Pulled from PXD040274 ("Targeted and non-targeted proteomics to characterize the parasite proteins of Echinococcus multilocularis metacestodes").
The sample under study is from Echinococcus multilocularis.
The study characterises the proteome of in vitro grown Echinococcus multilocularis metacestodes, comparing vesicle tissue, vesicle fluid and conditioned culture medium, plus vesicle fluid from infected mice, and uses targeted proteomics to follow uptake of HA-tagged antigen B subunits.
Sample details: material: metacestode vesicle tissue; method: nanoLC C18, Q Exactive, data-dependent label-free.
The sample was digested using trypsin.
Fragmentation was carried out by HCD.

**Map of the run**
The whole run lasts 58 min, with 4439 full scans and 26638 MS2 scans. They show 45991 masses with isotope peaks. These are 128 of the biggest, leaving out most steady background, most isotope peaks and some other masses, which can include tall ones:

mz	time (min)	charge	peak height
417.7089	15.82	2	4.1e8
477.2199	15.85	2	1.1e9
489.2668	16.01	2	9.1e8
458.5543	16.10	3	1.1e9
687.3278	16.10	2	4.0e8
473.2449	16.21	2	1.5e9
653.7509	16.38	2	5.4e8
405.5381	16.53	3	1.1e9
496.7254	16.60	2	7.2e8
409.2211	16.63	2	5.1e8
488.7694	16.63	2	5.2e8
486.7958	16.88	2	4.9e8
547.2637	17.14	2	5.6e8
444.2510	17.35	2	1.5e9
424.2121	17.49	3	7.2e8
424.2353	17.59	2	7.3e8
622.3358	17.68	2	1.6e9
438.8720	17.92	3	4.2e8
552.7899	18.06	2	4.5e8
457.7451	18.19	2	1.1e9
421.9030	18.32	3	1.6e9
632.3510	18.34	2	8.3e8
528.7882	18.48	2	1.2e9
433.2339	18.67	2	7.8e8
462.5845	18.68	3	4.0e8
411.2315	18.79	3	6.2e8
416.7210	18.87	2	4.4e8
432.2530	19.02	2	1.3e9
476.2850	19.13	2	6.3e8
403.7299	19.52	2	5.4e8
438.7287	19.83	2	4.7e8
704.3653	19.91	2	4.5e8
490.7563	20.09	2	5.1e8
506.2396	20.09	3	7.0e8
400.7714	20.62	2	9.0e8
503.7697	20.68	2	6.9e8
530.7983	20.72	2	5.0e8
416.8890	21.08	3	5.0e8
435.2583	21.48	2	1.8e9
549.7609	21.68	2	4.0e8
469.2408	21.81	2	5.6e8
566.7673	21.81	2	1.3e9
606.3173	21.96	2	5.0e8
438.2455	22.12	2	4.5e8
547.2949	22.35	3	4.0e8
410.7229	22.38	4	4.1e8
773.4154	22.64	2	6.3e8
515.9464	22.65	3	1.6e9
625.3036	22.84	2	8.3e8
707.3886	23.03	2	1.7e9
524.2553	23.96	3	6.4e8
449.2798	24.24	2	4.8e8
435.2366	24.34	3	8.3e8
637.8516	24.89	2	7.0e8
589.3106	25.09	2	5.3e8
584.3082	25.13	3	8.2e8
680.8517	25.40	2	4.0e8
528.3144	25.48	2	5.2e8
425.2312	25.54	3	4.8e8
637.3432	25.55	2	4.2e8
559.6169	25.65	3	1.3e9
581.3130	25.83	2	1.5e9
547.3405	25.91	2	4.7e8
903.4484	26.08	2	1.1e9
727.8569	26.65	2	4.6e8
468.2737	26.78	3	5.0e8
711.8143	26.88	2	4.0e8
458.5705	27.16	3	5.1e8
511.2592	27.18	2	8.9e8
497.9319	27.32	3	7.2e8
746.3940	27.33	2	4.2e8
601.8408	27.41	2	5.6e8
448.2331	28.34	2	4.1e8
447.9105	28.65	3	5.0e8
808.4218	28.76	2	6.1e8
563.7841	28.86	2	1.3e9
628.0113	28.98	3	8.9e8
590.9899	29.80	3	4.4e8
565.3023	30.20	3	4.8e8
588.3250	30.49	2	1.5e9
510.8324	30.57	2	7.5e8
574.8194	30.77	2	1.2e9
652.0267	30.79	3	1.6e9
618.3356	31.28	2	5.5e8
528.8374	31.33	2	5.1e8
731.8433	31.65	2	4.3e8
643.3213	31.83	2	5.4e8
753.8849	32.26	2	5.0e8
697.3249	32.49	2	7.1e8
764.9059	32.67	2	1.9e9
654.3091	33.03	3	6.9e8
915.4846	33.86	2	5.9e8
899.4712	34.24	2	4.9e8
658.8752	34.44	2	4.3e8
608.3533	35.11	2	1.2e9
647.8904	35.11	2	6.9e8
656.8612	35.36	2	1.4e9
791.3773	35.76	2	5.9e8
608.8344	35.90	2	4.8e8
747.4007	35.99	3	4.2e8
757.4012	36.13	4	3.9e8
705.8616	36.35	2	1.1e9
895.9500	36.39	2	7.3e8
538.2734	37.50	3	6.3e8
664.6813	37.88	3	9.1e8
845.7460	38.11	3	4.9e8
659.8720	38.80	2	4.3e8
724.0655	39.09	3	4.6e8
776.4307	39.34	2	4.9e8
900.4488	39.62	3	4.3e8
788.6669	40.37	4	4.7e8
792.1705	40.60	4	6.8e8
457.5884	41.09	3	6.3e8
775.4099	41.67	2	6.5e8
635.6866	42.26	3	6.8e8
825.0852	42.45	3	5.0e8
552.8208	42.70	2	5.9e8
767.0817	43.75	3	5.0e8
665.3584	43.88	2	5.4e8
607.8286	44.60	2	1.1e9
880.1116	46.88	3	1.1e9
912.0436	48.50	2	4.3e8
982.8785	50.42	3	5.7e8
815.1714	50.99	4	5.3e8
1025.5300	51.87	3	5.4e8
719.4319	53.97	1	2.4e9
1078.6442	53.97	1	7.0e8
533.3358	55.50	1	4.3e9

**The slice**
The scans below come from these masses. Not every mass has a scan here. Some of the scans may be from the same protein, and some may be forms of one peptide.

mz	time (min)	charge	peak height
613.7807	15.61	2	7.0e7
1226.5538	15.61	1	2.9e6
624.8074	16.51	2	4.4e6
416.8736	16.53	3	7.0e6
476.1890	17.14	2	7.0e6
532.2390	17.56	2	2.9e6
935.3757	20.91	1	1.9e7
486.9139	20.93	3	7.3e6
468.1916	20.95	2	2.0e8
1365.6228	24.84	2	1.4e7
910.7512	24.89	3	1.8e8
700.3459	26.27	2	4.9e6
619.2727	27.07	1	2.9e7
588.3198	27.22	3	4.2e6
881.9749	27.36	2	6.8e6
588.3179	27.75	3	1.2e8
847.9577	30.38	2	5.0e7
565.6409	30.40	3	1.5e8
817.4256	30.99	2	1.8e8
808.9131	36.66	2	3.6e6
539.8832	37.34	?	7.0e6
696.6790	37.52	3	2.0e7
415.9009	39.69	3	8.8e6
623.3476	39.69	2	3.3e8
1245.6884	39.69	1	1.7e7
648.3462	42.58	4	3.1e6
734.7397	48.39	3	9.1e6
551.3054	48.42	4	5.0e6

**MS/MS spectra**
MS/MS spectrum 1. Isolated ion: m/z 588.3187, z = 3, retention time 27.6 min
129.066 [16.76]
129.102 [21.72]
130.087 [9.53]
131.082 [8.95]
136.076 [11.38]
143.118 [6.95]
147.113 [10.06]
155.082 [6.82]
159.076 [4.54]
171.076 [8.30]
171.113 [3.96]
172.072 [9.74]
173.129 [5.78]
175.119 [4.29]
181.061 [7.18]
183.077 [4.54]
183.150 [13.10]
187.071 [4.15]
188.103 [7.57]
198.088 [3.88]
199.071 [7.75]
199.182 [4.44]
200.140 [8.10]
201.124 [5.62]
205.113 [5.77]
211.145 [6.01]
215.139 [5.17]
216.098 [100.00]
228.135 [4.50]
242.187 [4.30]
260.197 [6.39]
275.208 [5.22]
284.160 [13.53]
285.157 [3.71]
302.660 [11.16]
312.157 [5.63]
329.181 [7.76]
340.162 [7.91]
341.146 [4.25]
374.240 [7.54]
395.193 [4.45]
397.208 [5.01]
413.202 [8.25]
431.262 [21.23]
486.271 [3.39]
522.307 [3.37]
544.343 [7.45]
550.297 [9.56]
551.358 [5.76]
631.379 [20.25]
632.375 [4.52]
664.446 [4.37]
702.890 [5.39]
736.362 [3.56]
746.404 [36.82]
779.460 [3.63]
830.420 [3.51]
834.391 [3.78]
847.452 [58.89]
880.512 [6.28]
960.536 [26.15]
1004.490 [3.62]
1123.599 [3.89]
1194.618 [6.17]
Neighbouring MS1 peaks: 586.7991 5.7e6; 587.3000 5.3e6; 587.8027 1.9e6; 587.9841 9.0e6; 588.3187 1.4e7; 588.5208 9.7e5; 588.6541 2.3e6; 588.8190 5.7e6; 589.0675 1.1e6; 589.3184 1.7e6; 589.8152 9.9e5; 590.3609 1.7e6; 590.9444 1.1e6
Matched peaks:
147.113,y1+ +K
275.208,y2+ +K
551.358,y4+ +YL
664.446,y5+ +I
779.460,y6+ +D
880.512,y7+ +T
1123.599,y9+ +DQ
1194.618,y10+ +A
702.890,y12++ +PL
129.102,y1-H2O+
130.087,y1-NH3+
183.077,b2-NH3+
340.162,b4-H2O+
341.146,b4-NH3+
550.297,b6-H2O+
736.362,b8-H2O+
136.076,Y immonium
Peptide matches:
* QAGTPLADQTDIYLKK isolated at M+1, 0.99

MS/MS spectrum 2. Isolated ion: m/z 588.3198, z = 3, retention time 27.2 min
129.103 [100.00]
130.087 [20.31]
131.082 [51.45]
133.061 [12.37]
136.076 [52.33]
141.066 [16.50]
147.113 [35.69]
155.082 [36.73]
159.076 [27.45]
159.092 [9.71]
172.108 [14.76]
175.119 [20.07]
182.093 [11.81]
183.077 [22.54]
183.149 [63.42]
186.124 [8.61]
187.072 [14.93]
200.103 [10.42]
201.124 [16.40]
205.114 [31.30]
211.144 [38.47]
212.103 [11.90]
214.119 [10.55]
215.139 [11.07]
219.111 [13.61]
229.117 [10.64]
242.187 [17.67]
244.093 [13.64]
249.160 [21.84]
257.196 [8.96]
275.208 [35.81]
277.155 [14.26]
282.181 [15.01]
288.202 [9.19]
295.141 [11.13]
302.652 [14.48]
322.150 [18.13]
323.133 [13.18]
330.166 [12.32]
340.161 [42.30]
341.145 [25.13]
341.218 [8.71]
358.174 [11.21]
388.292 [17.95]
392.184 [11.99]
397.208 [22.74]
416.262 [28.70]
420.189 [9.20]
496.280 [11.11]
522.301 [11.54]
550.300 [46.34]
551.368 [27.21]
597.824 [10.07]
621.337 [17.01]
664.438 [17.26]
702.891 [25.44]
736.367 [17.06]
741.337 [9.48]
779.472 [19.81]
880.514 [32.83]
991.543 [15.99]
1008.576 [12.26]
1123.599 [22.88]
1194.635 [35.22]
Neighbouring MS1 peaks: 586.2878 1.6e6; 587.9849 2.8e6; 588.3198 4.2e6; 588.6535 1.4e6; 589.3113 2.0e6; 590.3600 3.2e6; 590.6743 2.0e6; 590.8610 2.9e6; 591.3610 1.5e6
Matched peaks:
147.113,y1+ +K
275.208,y2+ +K
388.292,y3+ +L
664.438,y5+ +IY
779.472,y6+ +D
880.514,y7+ +T
1008.576,y8+ +Q
1123.599,y9+ +D
1194.635,y10+ +A
597.824,y10++
702.891,y12++ +PL
200.103,b2+ +QA
358.174,b4+ +GT
129.103,y1-H2O+
130.087,y1-NH3+
257.196,y2-H2O+
991.543,y8-NH3+
496.280,y8-NH3++
182.093,b2-H2O+
183.077,b2-NH3+
340.161,b4-H2O+
341.145,b4-NH3+
550.300,b6-H2O+
621.337,b7-H2O+
736.367,b8-H2O+
172.108,a2+
131.082,internal GT-CO
141.066,internal GT-H2O
159.076,internal GT
183.149,internal PL-CO
187.072,internal AD
201.124,internal DI-CO
211.144,internal PL
229.117,internal DI
242.187,internal LK
244.093,internal DQ
249.160,internal IY-CO
277.155,internal IY
282.181,internal PLA
330.166,internal TDI
392.184,internal DIY
397.208,internal PLAD
136.076,Y immonium
Peptide matches:
* QAGTPLADQTDIYLKK isolated at M+1, 0.99

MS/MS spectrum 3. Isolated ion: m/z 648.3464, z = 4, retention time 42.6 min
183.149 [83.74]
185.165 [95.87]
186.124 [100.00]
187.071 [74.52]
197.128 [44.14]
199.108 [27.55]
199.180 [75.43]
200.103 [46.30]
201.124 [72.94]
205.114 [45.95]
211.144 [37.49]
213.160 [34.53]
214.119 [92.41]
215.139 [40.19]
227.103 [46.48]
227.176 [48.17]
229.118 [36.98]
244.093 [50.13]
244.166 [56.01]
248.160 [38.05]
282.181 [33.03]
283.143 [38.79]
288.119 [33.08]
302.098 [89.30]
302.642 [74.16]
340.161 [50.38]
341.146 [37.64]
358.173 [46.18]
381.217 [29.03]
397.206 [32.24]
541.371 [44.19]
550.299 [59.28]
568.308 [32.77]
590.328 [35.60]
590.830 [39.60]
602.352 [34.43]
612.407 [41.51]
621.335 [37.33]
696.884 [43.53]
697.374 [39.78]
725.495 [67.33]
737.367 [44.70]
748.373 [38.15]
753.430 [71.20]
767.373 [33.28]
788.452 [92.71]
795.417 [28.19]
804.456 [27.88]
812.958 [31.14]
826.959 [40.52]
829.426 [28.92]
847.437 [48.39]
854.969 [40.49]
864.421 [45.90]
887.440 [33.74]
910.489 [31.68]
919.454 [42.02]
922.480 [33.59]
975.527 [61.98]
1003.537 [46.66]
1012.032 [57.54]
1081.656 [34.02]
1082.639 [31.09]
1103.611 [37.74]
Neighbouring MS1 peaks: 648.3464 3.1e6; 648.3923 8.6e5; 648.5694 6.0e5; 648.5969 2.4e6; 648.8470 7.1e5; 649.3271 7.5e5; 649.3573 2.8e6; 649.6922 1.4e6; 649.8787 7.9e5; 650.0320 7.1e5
Matched peaks:
248.160,y2+ +TK
748.373,y6+
847.437,y7+ +V
975.527,y8+ +K
1103.611,y9+ +K
804.456,y13++
854.969,y14++ +T
1012.032,y17++ +ADQ
200.103,b2+ +QA
358.173,b4+ +GT
568.308,b6+ +PL
829.426,y7-H2O+
910.489,y15-NH3++
1003.537,y17-NH3++
340.161,b4-H2O+
341.146,b4-NH3+
550.299,b6-H2O+
621.335,b7-H2O+
864.421,b9-H2O+
282.181,internal PLA
397.206,internal PLAD
Peptide matches:
* QAGTPLADQTDIYLKKVEEELTK, 0.90

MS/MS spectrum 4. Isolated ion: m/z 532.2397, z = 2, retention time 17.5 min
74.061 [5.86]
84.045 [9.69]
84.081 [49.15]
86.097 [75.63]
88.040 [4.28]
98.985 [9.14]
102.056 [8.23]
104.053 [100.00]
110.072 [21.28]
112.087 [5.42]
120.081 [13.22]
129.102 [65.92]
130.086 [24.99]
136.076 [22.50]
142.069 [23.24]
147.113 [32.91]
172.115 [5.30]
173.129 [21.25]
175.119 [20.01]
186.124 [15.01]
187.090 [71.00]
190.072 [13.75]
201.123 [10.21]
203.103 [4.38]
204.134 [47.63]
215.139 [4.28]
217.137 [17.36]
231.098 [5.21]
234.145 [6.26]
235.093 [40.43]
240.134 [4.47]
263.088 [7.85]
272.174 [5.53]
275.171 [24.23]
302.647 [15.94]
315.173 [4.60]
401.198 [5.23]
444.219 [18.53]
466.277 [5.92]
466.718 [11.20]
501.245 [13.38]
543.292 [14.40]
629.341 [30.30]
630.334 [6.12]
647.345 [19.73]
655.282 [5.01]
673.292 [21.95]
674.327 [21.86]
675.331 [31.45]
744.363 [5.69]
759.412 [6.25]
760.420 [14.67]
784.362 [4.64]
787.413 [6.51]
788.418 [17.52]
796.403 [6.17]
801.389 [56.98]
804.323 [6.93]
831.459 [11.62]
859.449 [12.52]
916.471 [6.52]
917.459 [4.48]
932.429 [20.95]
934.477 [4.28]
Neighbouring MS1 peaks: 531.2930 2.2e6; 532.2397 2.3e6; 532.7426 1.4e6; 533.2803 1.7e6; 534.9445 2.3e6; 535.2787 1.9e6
Matched peaks: no ion series assigned
Peptide matches: none found
Seems to contain ions of: RATDVMLAGK, charge 2, m/z 531.29; its peaks: y1+ 147.113, y2+ 204.134, y3+ 275.171, b4+ 444.219, b5+ 543.292, b6+ 674.327, b7+ 787.413

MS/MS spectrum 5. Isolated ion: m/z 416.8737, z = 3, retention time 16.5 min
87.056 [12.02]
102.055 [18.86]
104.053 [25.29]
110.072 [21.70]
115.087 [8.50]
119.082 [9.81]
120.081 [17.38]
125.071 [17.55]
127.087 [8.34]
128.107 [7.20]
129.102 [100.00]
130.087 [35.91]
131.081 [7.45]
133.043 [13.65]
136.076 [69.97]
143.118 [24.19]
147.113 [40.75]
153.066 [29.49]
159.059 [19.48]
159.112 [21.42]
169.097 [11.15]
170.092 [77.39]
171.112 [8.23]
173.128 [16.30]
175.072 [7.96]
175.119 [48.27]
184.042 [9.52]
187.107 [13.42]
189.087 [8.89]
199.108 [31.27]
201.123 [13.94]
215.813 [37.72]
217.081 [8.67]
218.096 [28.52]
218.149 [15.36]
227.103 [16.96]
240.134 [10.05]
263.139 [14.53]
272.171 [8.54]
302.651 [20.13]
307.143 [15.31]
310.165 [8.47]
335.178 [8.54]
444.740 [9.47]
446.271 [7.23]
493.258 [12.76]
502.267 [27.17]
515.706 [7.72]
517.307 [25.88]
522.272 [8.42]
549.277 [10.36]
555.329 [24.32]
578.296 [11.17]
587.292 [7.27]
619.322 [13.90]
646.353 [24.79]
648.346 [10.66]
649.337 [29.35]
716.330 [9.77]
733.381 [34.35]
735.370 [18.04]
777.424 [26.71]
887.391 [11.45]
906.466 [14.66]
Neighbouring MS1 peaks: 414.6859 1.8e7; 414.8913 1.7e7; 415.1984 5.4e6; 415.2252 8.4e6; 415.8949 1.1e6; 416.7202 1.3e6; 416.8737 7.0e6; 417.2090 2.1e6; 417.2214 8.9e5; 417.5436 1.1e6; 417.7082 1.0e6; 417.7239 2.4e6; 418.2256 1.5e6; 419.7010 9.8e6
Matched peaks:
147.113,y1+ +K
218.149,y2+ +A
578.296,y5+ +C[Carbamidomethyl]SL
649.337,y6+ +A
777.424,y7+ +K
906.466,y8+ +E
502.267,y9++ +P
335.178,y9+++
129.102,y1-H2O+
130.087,y1-NH3+
201.123,y2-NH3+
444.740,y8-H2O++
493.258,y9-H2O++
87.056,a1+
218.096,a2+
102.055,E immonium
104.053,M immonium
133.043,C(cam) immonium
Peptide matches:
* NMPEKAC[Carbamidomethyl]SLAK, 0.99

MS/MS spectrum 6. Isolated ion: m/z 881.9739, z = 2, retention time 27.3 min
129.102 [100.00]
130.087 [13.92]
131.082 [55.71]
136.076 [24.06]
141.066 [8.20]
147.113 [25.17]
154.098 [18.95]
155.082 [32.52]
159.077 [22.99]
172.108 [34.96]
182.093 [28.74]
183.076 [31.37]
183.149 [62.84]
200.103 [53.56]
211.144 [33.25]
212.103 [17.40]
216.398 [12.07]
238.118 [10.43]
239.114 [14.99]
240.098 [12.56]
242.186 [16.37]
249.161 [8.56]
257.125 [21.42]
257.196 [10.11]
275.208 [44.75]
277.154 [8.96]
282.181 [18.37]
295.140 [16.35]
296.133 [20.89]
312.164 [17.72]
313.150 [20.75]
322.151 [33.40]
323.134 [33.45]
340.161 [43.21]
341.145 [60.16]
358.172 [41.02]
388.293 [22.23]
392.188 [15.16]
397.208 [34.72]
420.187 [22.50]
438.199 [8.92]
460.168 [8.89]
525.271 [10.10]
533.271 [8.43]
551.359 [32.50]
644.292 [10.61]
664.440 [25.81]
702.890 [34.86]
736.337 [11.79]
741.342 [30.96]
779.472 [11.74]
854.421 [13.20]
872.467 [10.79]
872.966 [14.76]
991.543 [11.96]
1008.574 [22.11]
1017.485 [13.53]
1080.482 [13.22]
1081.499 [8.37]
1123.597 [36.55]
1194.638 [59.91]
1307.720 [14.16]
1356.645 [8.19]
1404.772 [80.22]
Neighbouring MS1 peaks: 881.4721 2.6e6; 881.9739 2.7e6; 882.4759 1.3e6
Matched peaks:
147.113,y1+ +K
275.208,y2+ +K
388.293,y3+ +L
551.359,y4+ +Y
664.440,y5+ +I
779.472,y6+ +D
1008.574,y8+ +QT
1123.597,y9+ +D
1194.638,y10+ +A
1307.720,y11+ +L
1404.772,y12+ +P
702.890,y12++
200.103,b2+ +QA
257.125,b3+ +G
358.172,b4+ +T
129.102,y1-H2O+
130.087,y1-NH3+
257.196,y2-H2O+
991.543,y8-NH3+
182.093,b2-H2O+
183.076,b2-NH3+
239.114,b3-H2O+
240.098,b3-NH3+
340.161,b4-H2O+
341.145,b4-NH3+
438.199,b5-NH3+
1356.645,b13-H2O+
172.108,a2+
872.467,precursor-H2O++
872.966,precursor-NH3++
131.082,internal GT-CO
141.066,internal GT-H2O
159.077,internal GT
183.149,internal PL-CO
211.144,internal PL
242.186,internal LK
249.161,internal IY-CO
277.154,internal IY
282.181,internal PLA
397.208,internal PLAD
460.168,internal DQTD
136.076,Y immonium
Peptide matches:
* QAGTPLADQTDIYLKK isolated at M+1, 0.99

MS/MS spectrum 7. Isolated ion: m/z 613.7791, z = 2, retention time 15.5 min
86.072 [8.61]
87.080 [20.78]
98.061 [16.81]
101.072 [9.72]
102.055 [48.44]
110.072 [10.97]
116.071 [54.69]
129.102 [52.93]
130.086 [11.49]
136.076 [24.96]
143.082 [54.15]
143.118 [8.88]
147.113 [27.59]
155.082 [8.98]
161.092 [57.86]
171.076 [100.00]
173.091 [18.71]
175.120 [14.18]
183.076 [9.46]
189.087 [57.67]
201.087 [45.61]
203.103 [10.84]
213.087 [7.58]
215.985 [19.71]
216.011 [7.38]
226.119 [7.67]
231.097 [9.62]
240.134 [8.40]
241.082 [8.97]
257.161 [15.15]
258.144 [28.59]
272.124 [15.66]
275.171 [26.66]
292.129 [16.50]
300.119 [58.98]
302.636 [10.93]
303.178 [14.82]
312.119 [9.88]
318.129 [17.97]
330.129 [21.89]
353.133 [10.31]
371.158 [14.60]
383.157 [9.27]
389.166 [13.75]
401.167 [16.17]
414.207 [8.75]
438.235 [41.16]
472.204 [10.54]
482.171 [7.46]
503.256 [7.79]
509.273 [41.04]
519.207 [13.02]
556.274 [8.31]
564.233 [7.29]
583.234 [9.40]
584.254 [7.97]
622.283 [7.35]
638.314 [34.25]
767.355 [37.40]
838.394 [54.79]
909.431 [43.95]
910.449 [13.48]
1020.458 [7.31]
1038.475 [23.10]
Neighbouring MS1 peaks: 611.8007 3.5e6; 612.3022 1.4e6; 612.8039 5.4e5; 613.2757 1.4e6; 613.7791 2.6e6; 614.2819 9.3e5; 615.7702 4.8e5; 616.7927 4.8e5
Matched peaks:
147.113,y1+ +K
275.171,y2+ +Q
438.235,y3+ +Y
509.273,y4+ +A
638.314,y5+ +E
767.355,y6+ +E
838.394,y7+ +A
909.431,y8+ +A
1038.475,y9+ +E
189.087,b2+ +ST
318.129,b3+ +E
389.166,b4+ +A
129.102,y1-H2O+
130.086,y1-NH3+
257.161,y2-H2O+
258.144,y2-NH3+
1020.458,y9-H2O+
171.076,b2-H2O+
300.119,b3-H2O+
371.158,b4-H2O+
161.092,a2+
143.082,internal AA
173.091,internal EA-CO
183.076,internal EA-H2O
201.087,internal EA
203.103,internal TE-CO
213.087,internal TE-H2O
231.097,internal TE
272.124,internal EAA
292.129,internal YQ
312.119,internal AEE-H2O
330.129,internal AEE
401.167,internal EAAE
101.072,Q immonium
102.055,E immonium
136.076,Y immonium
Peptide matches:
* STEAAEEAYQK, 0.99

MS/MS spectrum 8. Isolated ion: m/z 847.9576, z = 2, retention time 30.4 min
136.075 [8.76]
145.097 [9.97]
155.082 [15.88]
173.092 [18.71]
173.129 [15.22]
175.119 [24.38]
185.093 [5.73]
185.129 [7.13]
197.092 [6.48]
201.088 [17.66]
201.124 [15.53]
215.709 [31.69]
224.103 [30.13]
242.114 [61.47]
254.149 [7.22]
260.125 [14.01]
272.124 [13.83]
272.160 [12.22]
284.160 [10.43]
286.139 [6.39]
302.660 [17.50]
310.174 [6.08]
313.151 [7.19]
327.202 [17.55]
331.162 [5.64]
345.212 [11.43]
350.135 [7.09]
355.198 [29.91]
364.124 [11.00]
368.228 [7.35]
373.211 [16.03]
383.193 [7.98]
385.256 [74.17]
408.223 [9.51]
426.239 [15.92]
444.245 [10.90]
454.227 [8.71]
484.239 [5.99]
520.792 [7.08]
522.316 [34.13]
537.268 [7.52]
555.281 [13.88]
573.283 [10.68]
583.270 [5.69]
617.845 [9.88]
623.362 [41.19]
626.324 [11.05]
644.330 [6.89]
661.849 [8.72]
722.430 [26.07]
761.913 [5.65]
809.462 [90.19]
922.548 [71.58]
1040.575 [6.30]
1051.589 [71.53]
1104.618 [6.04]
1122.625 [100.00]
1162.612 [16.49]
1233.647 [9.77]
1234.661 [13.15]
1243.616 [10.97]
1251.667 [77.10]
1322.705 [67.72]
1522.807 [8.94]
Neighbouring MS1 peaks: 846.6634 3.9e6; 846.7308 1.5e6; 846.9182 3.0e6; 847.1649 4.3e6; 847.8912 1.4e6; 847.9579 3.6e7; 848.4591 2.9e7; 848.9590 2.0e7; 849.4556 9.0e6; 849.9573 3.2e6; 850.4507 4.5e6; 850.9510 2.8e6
Matched peaks:
175.119,y1+ +R
385.256,y3+ +PI
522.316,y4+ +H
623.362,y5+ +T
722.430,y6+ +V
809.462,y7+ +S
922.548,y8+ +L
1051.589,y9+ +E
1122.625,y10+ +A
1251.667,y11+ +E
1322.705,y12+ +A
761.913,y14++ +SL
173.092,b2+ +AT
260.125,b3+ +S
373.211,b4+ +L
444.245,b5+ +A
573.283,b6+ +E
644.330,b7+ +A
368.228,y3-NH3+
1104.618,y10-H2O+
1233.647,y11-H2O+
155.082,b2-H2O+
242.114,b3-H2O+
355.198,b4-H2O+
426.239,b5-H2O+
555.281,b6-H2O+
145.097,a2+
345.212,a4+
173.129,internal SL-CO
185.129,internal LA
201.088,internal AE
201.124,internal SL
254.149,internal SLA-H2O
272.124,internal AEA
272.160,internal SLA
Peptide matches:
* ATSLAEAELSVTHPIR, 0.99

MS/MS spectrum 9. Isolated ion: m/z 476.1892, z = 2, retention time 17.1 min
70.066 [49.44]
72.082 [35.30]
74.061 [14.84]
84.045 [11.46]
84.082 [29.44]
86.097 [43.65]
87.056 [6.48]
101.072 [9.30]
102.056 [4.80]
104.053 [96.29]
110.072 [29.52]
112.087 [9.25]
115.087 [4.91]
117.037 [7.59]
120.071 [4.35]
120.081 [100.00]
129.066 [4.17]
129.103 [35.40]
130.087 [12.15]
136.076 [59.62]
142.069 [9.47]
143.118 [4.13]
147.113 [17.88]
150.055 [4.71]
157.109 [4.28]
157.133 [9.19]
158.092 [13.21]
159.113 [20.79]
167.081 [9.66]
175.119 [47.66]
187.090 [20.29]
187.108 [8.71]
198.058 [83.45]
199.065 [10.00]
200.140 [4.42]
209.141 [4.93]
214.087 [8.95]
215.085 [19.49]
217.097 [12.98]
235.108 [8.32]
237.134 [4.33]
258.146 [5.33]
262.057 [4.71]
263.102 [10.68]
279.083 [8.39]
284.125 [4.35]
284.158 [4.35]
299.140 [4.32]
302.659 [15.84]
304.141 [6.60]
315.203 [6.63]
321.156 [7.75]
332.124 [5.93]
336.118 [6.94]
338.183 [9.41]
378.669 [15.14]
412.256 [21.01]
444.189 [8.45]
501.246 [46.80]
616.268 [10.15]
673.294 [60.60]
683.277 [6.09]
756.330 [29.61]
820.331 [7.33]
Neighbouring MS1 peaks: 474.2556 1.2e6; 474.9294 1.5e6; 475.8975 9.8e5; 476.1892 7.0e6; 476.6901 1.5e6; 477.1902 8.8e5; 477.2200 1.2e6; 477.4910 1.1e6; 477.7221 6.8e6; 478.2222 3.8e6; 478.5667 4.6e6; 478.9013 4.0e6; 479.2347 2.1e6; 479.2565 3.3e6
Matched peaks:
175.119,y1+ +R
338.183,y2+ +Y
501.246,y3+ +Y
616.268,y4+ +D
673.294,y5+ +G
820.331,y6+ +M[Oxidation]
279.083,b2+ +MM[Oxidation]
157.109,y1-H2O+
158.092,y1-NH3+
321.156,y2-NH3+
756.330,y6-CH4SO+
215.085,b2-CH4SO+
444.189,precursor-CH4SO++
336.118,internal GDY
104.053,M immonium
112.087,R-NH3 immonium
136.076,Y immonium
Peptide matches:
* MM[Oxidation]GDYYR, 0.95

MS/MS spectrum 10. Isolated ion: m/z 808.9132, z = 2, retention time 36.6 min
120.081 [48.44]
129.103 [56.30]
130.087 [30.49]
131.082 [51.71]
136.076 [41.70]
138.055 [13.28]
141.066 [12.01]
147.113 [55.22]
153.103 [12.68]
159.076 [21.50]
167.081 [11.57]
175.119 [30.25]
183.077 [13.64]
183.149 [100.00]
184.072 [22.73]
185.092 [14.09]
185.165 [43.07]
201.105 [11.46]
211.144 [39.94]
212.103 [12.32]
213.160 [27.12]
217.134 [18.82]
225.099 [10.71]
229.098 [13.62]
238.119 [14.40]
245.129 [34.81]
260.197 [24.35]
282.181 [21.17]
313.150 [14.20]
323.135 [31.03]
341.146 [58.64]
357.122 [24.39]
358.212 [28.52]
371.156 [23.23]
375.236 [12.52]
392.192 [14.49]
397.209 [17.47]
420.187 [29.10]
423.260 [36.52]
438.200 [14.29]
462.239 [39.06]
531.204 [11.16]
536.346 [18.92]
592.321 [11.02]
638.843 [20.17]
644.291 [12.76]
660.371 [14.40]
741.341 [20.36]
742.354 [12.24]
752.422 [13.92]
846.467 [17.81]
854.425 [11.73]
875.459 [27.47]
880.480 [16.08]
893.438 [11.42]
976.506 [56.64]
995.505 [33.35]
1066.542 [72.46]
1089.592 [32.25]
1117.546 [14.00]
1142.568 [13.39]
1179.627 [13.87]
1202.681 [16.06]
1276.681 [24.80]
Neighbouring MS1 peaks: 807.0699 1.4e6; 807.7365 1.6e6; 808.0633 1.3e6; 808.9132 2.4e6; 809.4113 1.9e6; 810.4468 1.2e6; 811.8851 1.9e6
Matched peaks:
147.113,y1+ +K
260.197,y2+ +L
423.260,y3+ +Y
536.346,y4+ +I
752.422,y6+ +TD
880.480,y7+ +Q
995.505,y8+ +D
1066.542,y9+ +A
1179.627,y10+ +L
1276.681,y11+ +P
638.843,y11++
183.077,b2+ +[Gln->pyro-Glu]-QA
341.146,b4+ +GT
438.200,b5+ +P
129.103,y1-H2O+
130.087,y1-NH3+
323.135,b4-H2O+
420.187,b5-H2O+
212.103,a3+
313.150,a4+
282.181,internal PLA
397.209,internal PLAD
136.076,Y immonium
Peptide matches:
* [Gln->pyro-Glu]-QAGTPLADQTDIYLK, 0.99

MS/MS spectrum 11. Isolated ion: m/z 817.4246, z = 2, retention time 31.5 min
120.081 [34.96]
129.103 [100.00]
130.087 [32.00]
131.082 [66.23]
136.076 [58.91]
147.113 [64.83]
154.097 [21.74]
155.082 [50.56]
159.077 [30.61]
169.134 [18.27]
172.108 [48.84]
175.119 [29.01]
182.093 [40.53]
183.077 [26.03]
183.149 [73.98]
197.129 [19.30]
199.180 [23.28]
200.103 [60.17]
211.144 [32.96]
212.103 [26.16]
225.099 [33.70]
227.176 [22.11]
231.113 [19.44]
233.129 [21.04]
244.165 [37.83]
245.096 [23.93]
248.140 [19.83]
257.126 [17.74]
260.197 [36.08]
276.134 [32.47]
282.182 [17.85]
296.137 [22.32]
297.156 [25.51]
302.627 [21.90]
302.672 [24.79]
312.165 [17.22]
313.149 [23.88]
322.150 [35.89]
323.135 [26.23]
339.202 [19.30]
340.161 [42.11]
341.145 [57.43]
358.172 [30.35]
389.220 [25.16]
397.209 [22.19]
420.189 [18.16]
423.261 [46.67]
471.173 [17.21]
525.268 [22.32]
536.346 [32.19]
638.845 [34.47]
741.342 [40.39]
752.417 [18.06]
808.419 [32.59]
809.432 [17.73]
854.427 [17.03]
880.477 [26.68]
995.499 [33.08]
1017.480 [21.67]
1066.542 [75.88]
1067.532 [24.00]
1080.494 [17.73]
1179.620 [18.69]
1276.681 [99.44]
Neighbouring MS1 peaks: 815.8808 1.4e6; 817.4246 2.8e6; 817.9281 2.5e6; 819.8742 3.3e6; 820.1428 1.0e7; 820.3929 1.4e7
Compared with scan 10, this peptide measures about 17.02 Da heavier. The peaks in common include that scan's y4+, y6+, y7+, y8+, y9+, y10+, y11+ and y11++. Moved by the same mass: that scan's b2+ to 200.103, b4+ to 358.172.
Matched peaks:
147.113,y1+ +K
260.197,y2+ +L
423.261,y3+ +Y
536.346,y4+ +I
752.417,y6+ +TD
880.477,y7+ +Q
995.499,y8+ +D
1066.542,y9+ +A
1179.620,y10+ +L
1276.681,y11+ +P
638.845,y11++
200.103,b2+ +QA
257.126,b3+ +G
358.172,b4+ +T
129.103,y1-H2O+
130.087,y1-NH3+
525.268,y9-NH3++
182.093,b2-H2O+
183.077,b2-NH3+
340.161,b4-H2O+
341.145,b4-NH3+
1080.494,b11-H2O+
172.108,a2+
808.419,precursor-H2O++
131.082,internal GT-CO
159.077,internal GT
183.149,internal PL-CO
211.144,internal PL
282.182,internal PLA
397.209,internal PLAD
136.076,Y immonium
Peptide matches:
* QAGTPLADQTDIYLK, 0.99

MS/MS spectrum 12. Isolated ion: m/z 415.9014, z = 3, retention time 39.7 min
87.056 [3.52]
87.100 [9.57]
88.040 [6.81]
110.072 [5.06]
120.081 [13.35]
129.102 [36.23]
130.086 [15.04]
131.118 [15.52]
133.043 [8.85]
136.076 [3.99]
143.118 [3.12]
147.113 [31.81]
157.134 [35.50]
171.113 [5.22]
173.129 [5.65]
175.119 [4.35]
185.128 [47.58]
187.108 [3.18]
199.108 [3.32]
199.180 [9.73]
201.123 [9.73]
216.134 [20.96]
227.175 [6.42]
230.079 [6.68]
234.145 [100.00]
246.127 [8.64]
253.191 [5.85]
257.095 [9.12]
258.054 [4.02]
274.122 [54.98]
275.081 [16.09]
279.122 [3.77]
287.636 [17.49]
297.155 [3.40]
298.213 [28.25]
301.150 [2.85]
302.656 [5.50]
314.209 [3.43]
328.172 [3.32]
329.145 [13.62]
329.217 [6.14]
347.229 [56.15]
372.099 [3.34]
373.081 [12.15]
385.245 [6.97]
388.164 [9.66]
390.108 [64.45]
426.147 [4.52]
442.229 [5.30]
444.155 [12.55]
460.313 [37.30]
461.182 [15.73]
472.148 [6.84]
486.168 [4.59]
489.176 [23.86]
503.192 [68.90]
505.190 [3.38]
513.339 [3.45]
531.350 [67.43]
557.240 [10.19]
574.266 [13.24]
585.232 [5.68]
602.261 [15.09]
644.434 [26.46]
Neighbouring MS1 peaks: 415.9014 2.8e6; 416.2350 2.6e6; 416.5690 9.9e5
Matched peaks:
147.113,y1+ +K
234.145,y2+ +S
347.229,y3+ +L
460.313,y4+ +L
531.350,y5+ +A
644.434,y6+ +L
274.122,b2+ +IC[Carbamidomethyl]
388.164,b3+ +N
503.192,b4+ +D
602.261,b5+ +V
129.102,y1-H2O+
130.086,y1-NH3+
216.134,y2-H2O+
329.217,y3-H2O+
513.339,y5-H2O+
314.209,y6-NH3++
486.168,b4-NH3+
585.232,b5-NH3+
246.127,a2+
574.266,a5+
157.134,internal LA-CO
173.129,internal LS-CO
185.128,internal LA
199.180,internal LL-CO
201.123,internal LS
227.175,internal LL
230.079,internal ND
275.081,internal C[Carbamidomethyl]N
298.213,internal LAL
329.145,internal NDV
385.245,internal ALLS
390.108,internal C[Carbamidomethyl]ND
442.229,internal NDVL
489.176,internal C[Carbamidomethyl]NDV
87.056,N immonium
88.040,D immonium
133.043,C(cam) immonium
Peptide matches:
* IC[Carbamidomethyl]NDVLALLSK, 0.99

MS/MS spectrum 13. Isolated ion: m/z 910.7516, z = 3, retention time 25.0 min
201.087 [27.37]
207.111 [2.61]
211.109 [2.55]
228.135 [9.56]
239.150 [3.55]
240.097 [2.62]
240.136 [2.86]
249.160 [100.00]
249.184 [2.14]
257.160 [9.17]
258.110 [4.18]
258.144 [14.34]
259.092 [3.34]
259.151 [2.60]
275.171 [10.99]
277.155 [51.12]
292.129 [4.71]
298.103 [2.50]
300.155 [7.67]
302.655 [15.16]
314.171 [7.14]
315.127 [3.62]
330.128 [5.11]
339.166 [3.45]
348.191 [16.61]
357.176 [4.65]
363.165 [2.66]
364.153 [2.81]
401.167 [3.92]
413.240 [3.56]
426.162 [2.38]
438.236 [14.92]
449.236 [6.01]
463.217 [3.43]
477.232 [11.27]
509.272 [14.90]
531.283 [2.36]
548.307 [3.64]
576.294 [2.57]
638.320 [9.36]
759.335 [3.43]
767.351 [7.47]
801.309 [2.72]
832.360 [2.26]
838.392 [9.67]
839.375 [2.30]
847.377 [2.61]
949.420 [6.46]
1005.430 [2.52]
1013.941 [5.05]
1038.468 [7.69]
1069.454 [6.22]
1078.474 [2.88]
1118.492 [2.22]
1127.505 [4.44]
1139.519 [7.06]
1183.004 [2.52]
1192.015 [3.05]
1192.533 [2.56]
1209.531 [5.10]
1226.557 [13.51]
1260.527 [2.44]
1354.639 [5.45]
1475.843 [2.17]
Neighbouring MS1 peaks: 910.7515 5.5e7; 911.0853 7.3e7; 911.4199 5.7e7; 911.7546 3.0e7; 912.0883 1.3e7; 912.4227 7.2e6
Against scan 7, the neutral mass is about 1503.69 Da heavier. Recurring here: scan 7's y2+, y3+, y4+, y5+, y6+, y7+ and y9+.
Matched peaks:
275.171,y2+ +QK
438.236,y3+ +Y
509.272,y4+ +A
638.320,y5+ +E
767.351,y6+ +E
838.392,y7+ +A
1038.468,y9+ +EA
1139.519,y10+ +T
1226.557,y11+ +S
1354.639,y12+ +K
949.420,y17++
1013.941,y18++ +E
1127.505,y20++ +VQ
1192.015,y21++ +E
277.155,b2+ +YL
348.191,b3+ +A
477.232,b4+ +E
576.294,b5+ +V
257.160,y2-H2O+
258.144,y2-NH3+
211.109,y3-NH3++
1209.531,y11-NH3+
847.377,y15-H2O++
1005.430,y18-NH3++
1069.454,y19-NH3++
1118.492,y20-H2O++
1183.004,y21-H2O++
249.160,a2+
449.236,a4+
548.307,a5+
201.087,internal AE
228.135,internal VQ
259.092,internal EE
292.129,internal YQ
300.155,internal AEV
314.171,internal LAE
315.127,internal QEG
330.128,internal AEE
339.166,internal EVQ-H2O
357.176,internal EVQ
363.165,internal AYQ
401.167,internal EAAE
413.240,internal LAEV
Peptide matches:
* YLAEVQEGEQNDKSTEAAEEAYQK, 0.99

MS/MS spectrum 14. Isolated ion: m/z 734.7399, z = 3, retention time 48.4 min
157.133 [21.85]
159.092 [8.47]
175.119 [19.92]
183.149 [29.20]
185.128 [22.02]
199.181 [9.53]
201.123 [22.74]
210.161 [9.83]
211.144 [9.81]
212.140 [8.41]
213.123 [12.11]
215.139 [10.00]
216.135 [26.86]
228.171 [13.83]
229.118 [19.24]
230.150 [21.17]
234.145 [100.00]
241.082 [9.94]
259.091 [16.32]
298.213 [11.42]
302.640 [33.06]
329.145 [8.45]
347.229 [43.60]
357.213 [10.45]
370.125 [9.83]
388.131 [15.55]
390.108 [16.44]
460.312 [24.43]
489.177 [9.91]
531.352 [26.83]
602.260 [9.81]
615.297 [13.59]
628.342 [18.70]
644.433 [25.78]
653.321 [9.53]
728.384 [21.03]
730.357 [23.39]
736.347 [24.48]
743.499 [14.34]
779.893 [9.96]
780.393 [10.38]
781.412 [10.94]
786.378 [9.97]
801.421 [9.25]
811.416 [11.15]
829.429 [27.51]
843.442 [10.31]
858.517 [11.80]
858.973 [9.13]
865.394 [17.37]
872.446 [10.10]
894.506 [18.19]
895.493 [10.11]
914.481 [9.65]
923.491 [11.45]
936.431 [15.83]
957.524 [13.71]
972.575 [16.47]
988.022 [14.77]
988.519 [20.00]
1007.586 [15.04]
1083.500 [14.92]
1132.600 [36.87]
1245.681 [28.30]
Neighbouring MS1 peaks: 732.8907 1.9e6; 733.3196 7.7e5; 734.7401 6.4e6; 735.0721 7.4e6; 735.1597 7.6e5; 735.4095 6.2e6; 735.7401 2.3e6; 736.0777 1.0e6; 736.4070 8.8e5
Relative to scan 12, the neutral mass is about 956.52 Da heavier. Recurring here: scan 12's y2+, y3+, y4+, y5+ and y6+.
Matched peaks:
234.145,y2+ +SK
347.229,y3+ +L
460.312,y4+ +L
531.352,y5+ +A
644.433,y6+ +L
743.499,y7+ +V
972.575,y9+ +ND
1132.600,y10+ +C[Carbamidomethyl]
1245.681,y11+ +I
858.973,y15++
988.022,y17++ +EE
228.171,b2+ +KV
357.213,b3+ +E
615.297,b5+ +EE
728.384,b6+ +L
829.429,b7+ +T
957.524,b8+ +K
730.357,b12++
779.893,b13++ +V
216.135,y2-H2O+
210.161,b2-H2O+
211.144,b2-NH3+
811.416,b7-H2O+
157.133,internal LA-CO
185.128,internal LA
201.123,internal LS
212.140,internal TK-H2O
215.139,internal LT
229.118,internal VE
230.150,internal TK
241.082,internal EE-H2O
259.091,internal EE
298.213,internal LAL
329.145,internal NDV
370.125,internal EEE-H2O
388.131,internal EEE
390.108,internal C[Carbamidomethyl]ND
489.177,internal C[Carbamidomethyl]NDV
780.393,b13++ M+1
988.519,y17++ M+1
Peptide matches:
* KVEEELTKIC[Carbamidomethyl]NDVLALLSK, 0.99

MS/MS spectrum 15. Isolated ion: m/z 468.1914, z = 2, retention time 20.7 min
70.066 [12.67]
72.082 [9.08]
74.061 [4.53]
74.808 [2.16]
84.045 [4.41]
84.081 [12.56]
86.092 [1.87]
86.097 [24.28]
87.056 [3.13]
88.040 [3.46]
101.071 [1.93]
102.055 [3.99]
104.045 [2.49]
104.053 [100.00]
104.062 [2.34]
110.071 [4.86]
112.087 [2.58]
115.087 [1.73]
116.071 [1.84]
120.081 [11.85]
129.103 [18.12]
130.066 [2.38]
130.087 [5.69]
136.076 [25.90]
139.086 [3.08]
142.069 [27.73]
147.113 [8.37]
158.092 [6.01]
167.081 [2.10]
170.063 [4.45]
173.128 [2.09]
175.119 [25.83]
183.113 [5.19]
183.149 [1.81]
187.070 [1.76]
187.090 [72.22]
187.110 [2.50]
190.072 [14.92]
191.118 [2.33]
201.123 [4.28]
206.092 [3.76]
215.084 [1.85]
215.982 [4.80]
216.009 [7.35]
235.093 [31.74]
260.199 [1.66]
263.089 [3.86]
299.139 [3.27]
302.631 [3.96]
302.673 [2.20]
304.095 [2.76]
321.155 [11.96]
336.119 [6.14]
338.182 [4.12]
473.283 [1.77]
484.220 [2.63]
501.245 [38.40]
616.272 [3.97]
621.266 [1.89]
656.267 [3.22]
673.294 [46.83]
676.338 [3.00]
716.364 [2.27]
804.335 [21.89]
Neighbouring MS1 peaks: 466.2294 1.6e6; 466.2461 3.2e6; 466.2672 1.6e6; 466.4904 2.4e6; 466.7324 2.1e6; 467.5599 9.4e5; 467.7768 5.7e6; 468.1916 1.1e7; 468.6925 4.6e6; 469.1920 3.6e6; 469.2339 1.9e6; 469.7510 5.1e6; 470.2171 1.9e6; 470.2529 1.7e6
Relative to scan 9, the neutral mass is about 16.00 Da lighter. Recurring here: scan 9's y1+, y2+, y3+, y4+ and y5+. Moved by the same mass: scan 9's b2+ to 263.089, y6+ to 804.335.
Matched peaks:
175.119,y1+ +R
338.182,y2+ +Y
501.245,y3+ +Y
616.272,y4+ +D
673.294,y5+ +G
804.335,y6+ +M
263.089,b2+ +MM
158.092,y1-NH3+
321.155,y2-NH3+
484.220,y3-NH3+
656.267,y5-NH3+
235.093,a2+
304.095,internal MGD
336.119,internal GDY
88.040,D immonium
104.053,M immonium
112.087,R-NH3 immonium
136.076,Y immonium
Peptide matches:
* MMGDYYR, 0.99

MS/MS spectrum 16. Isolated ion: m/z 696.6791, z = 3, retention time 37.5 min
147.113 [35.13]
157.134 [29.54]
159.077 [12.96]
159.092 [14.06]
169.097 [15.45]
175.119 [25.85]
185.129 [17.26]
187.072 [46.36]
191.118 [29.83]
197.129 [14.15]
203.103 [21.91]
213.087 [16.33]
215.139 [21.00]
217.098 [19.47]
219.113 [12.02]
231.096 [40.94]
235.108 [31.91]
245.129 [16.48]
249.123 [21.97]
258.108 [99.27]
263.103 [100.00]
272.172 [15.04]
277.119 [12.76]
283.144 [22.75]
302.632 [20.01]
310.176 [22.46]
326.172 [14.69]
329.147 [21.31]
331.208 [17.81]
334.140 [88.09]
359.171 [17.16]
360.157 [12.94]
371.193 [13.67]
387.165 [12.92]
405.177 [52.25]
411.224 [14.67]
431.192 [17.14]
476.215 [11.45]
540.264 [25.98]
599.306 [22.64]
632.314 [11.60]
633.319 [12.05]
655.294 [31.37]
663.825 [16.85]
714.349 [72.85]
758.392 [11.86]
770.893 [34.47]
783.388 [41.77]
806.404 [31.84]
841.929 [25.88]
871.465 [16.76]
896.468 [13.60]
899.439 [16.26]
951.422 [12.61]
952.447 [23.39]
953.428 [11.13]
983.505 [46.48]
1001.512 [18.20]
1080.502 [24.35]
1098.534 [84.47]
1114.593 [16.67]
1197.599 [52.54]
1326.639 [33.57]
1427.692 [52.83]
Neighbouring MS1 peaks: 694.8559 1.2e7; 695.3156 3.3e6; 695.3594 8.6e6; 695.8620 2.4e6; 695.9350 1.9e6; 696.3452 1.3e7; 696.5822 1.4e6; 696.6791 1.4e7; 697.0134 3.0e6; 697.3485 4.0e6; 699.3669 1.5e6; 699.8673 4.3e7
Matched peaks:
147.113,y1+ +K
310.176,y2+ +Y
411.224,y3+ +T
540.264,y4+ +E
655.294,y5+ +D
783.388,y6+ +K
896.468,y7+ +I
983.505,y8+ +S
1098.534,y9+ +D
1197.599,y10+ +V
599.306,y10++
1326.639,y11+ +E
663.825,y11++
1427.692,y12+ +T
714.349,y12++
770.893,y13++ +I
806.404,y14++ +A
841.929,y15++ +A
899.439,y16++ +D
405.177,b4+
476.215,b5+ +A
387.165,b4-H2O+
157.134,internal AI-CO
159.077,internal DA-CO
185.129,internal AI
187.072,internal DA
191.118,internal AF-CO
197.129,internal IT-H2O
203.103,internal TE-CO
213.087,internal TE-H2O
215.139,internal IT
219.113,internal AF
231.096,internal TE
235.108,internal FD-CO
258.108,internal DAA
263.103,internal FD
334.140,internal AFD
371.193,internal DAAI
Peptide matches:
* AAFDAAITEVDSIKDETYK isolated at M+1, 0.99

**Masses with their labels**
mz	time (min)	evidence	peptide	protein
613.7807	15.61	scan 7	STEAAEEAYQK	14-3-3 protein homolog 2 (Q8MM75)
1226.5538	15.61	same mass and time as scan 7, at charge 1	STEAAEEAYQK	14-3-3 protein homolog 2 (Q8MM75)
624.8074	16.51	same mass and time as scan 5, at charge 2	NMPEKAC[Carbamidomethyl]SLAK	14-3-3 protein homolog 2 (Q8MM75)
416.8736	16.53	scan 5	NMPEKAC[Carbamidomethyl]SLAK	14-3-3 protein homolog 2 (Q8MM75)
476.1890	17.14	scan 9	MM[Oxidation]GDYYR	14-3-3 protein homolog 2 (Q8MM75)
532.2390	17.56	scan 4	unknown	-
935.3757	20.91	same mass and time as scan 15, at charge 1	MMGDYYR	14-3-3 protein homolog 2 (Q8MM75)
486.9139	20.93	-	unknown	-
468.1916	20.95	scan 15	MMGDYYR	14-3-3 protein homolog 2 (Q8MM75)
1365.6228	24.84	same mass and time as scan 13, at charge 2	YLAEVQEGEQNDKSTEAAEEAYQK	14-3-3 protein homolog 2 (Q8MM75)
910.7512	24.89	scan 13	YLAEVQEGEQNDKSTEAAEEAYQK	14-3-3 protein homolog 2 (Q8MM75)
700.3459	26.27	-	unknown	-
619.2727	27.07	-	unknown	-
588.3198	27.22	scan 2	QAGTPLADQTDIYLKK isolated at M+1	14-3-3 protein homolog 2 (Q8MM75)
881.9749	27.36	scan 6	QAGTPLADQTDIYLKK isolated at M+1	14-3-3 protein homolog 2 (Q8MM75)
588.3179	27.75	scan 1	QAGTPLADQTDIYLKK isolated at M+1	14-3-3 protein homolog 2 (Q8MM75)
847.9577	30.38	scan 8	ATSLAEAELSVTHPIR	14-3-3 protein homolog 2 (Q8MM75)
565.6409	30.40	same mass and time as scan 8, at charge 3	ATSLAEAELSVTHPIR	14-3-3 protein homolog 2 (Q8MM75)
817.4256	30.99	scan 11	QAGTPLADQTDIYLK	14-3-3 protein homolog 2 (Q8MM75)
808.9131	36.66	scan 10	[Gln->pyro-Glu]-QAGTPLADQTDIYLK	14-3-3 protein homolog 2 (Q8MM75)
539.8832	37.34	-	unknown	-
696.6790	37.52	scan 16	AAFDAAITEVDSIKDETYK isolated at M+1	14-3-3 protein homolog 2 (Q8MM75)
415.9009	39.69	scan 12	IC[Carbamidomethyl]NDVLALLSK	14-3-3 protein homolog 2 (Q8MM75)
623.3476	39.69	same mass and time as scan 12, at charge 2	IC[Carbamidomethyl]NDVLALLSK	14-3-3 protein homolog 2 (Q8MM75)
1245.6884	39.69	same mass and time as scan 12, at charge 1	IC[Carbamidomethyl]NDVLALLSK	14-3-3 protein homolog 2 (Q8MM75)
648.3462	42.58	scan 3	QAGTPLADQTDIYLKKVEEELTK	14-3-3 protein homolog 2 (Q8MM75)
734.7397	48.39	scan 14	KVEEELTKIC[Carbamidomethyl]NDVLALLSK	14-3-3 protein homolog 2 (Q8MM75)
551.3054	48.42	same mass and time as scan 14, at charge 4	KVEEELTKIC[Carbamidomethyl]NDVLALLSK	14-3-3 protein homolog 2 (Q8MM75)

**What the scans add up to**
- Scans 1, 2, 3, 5, 6, 7, 8, 9, 10, 11, 12, 13, 14, 15 and 16: 11 peptides of 14-3-3 protein homolog 2 (Q8MM75). These scans cover residues 82-115, 133-179 and 195-224 of its 248 residues.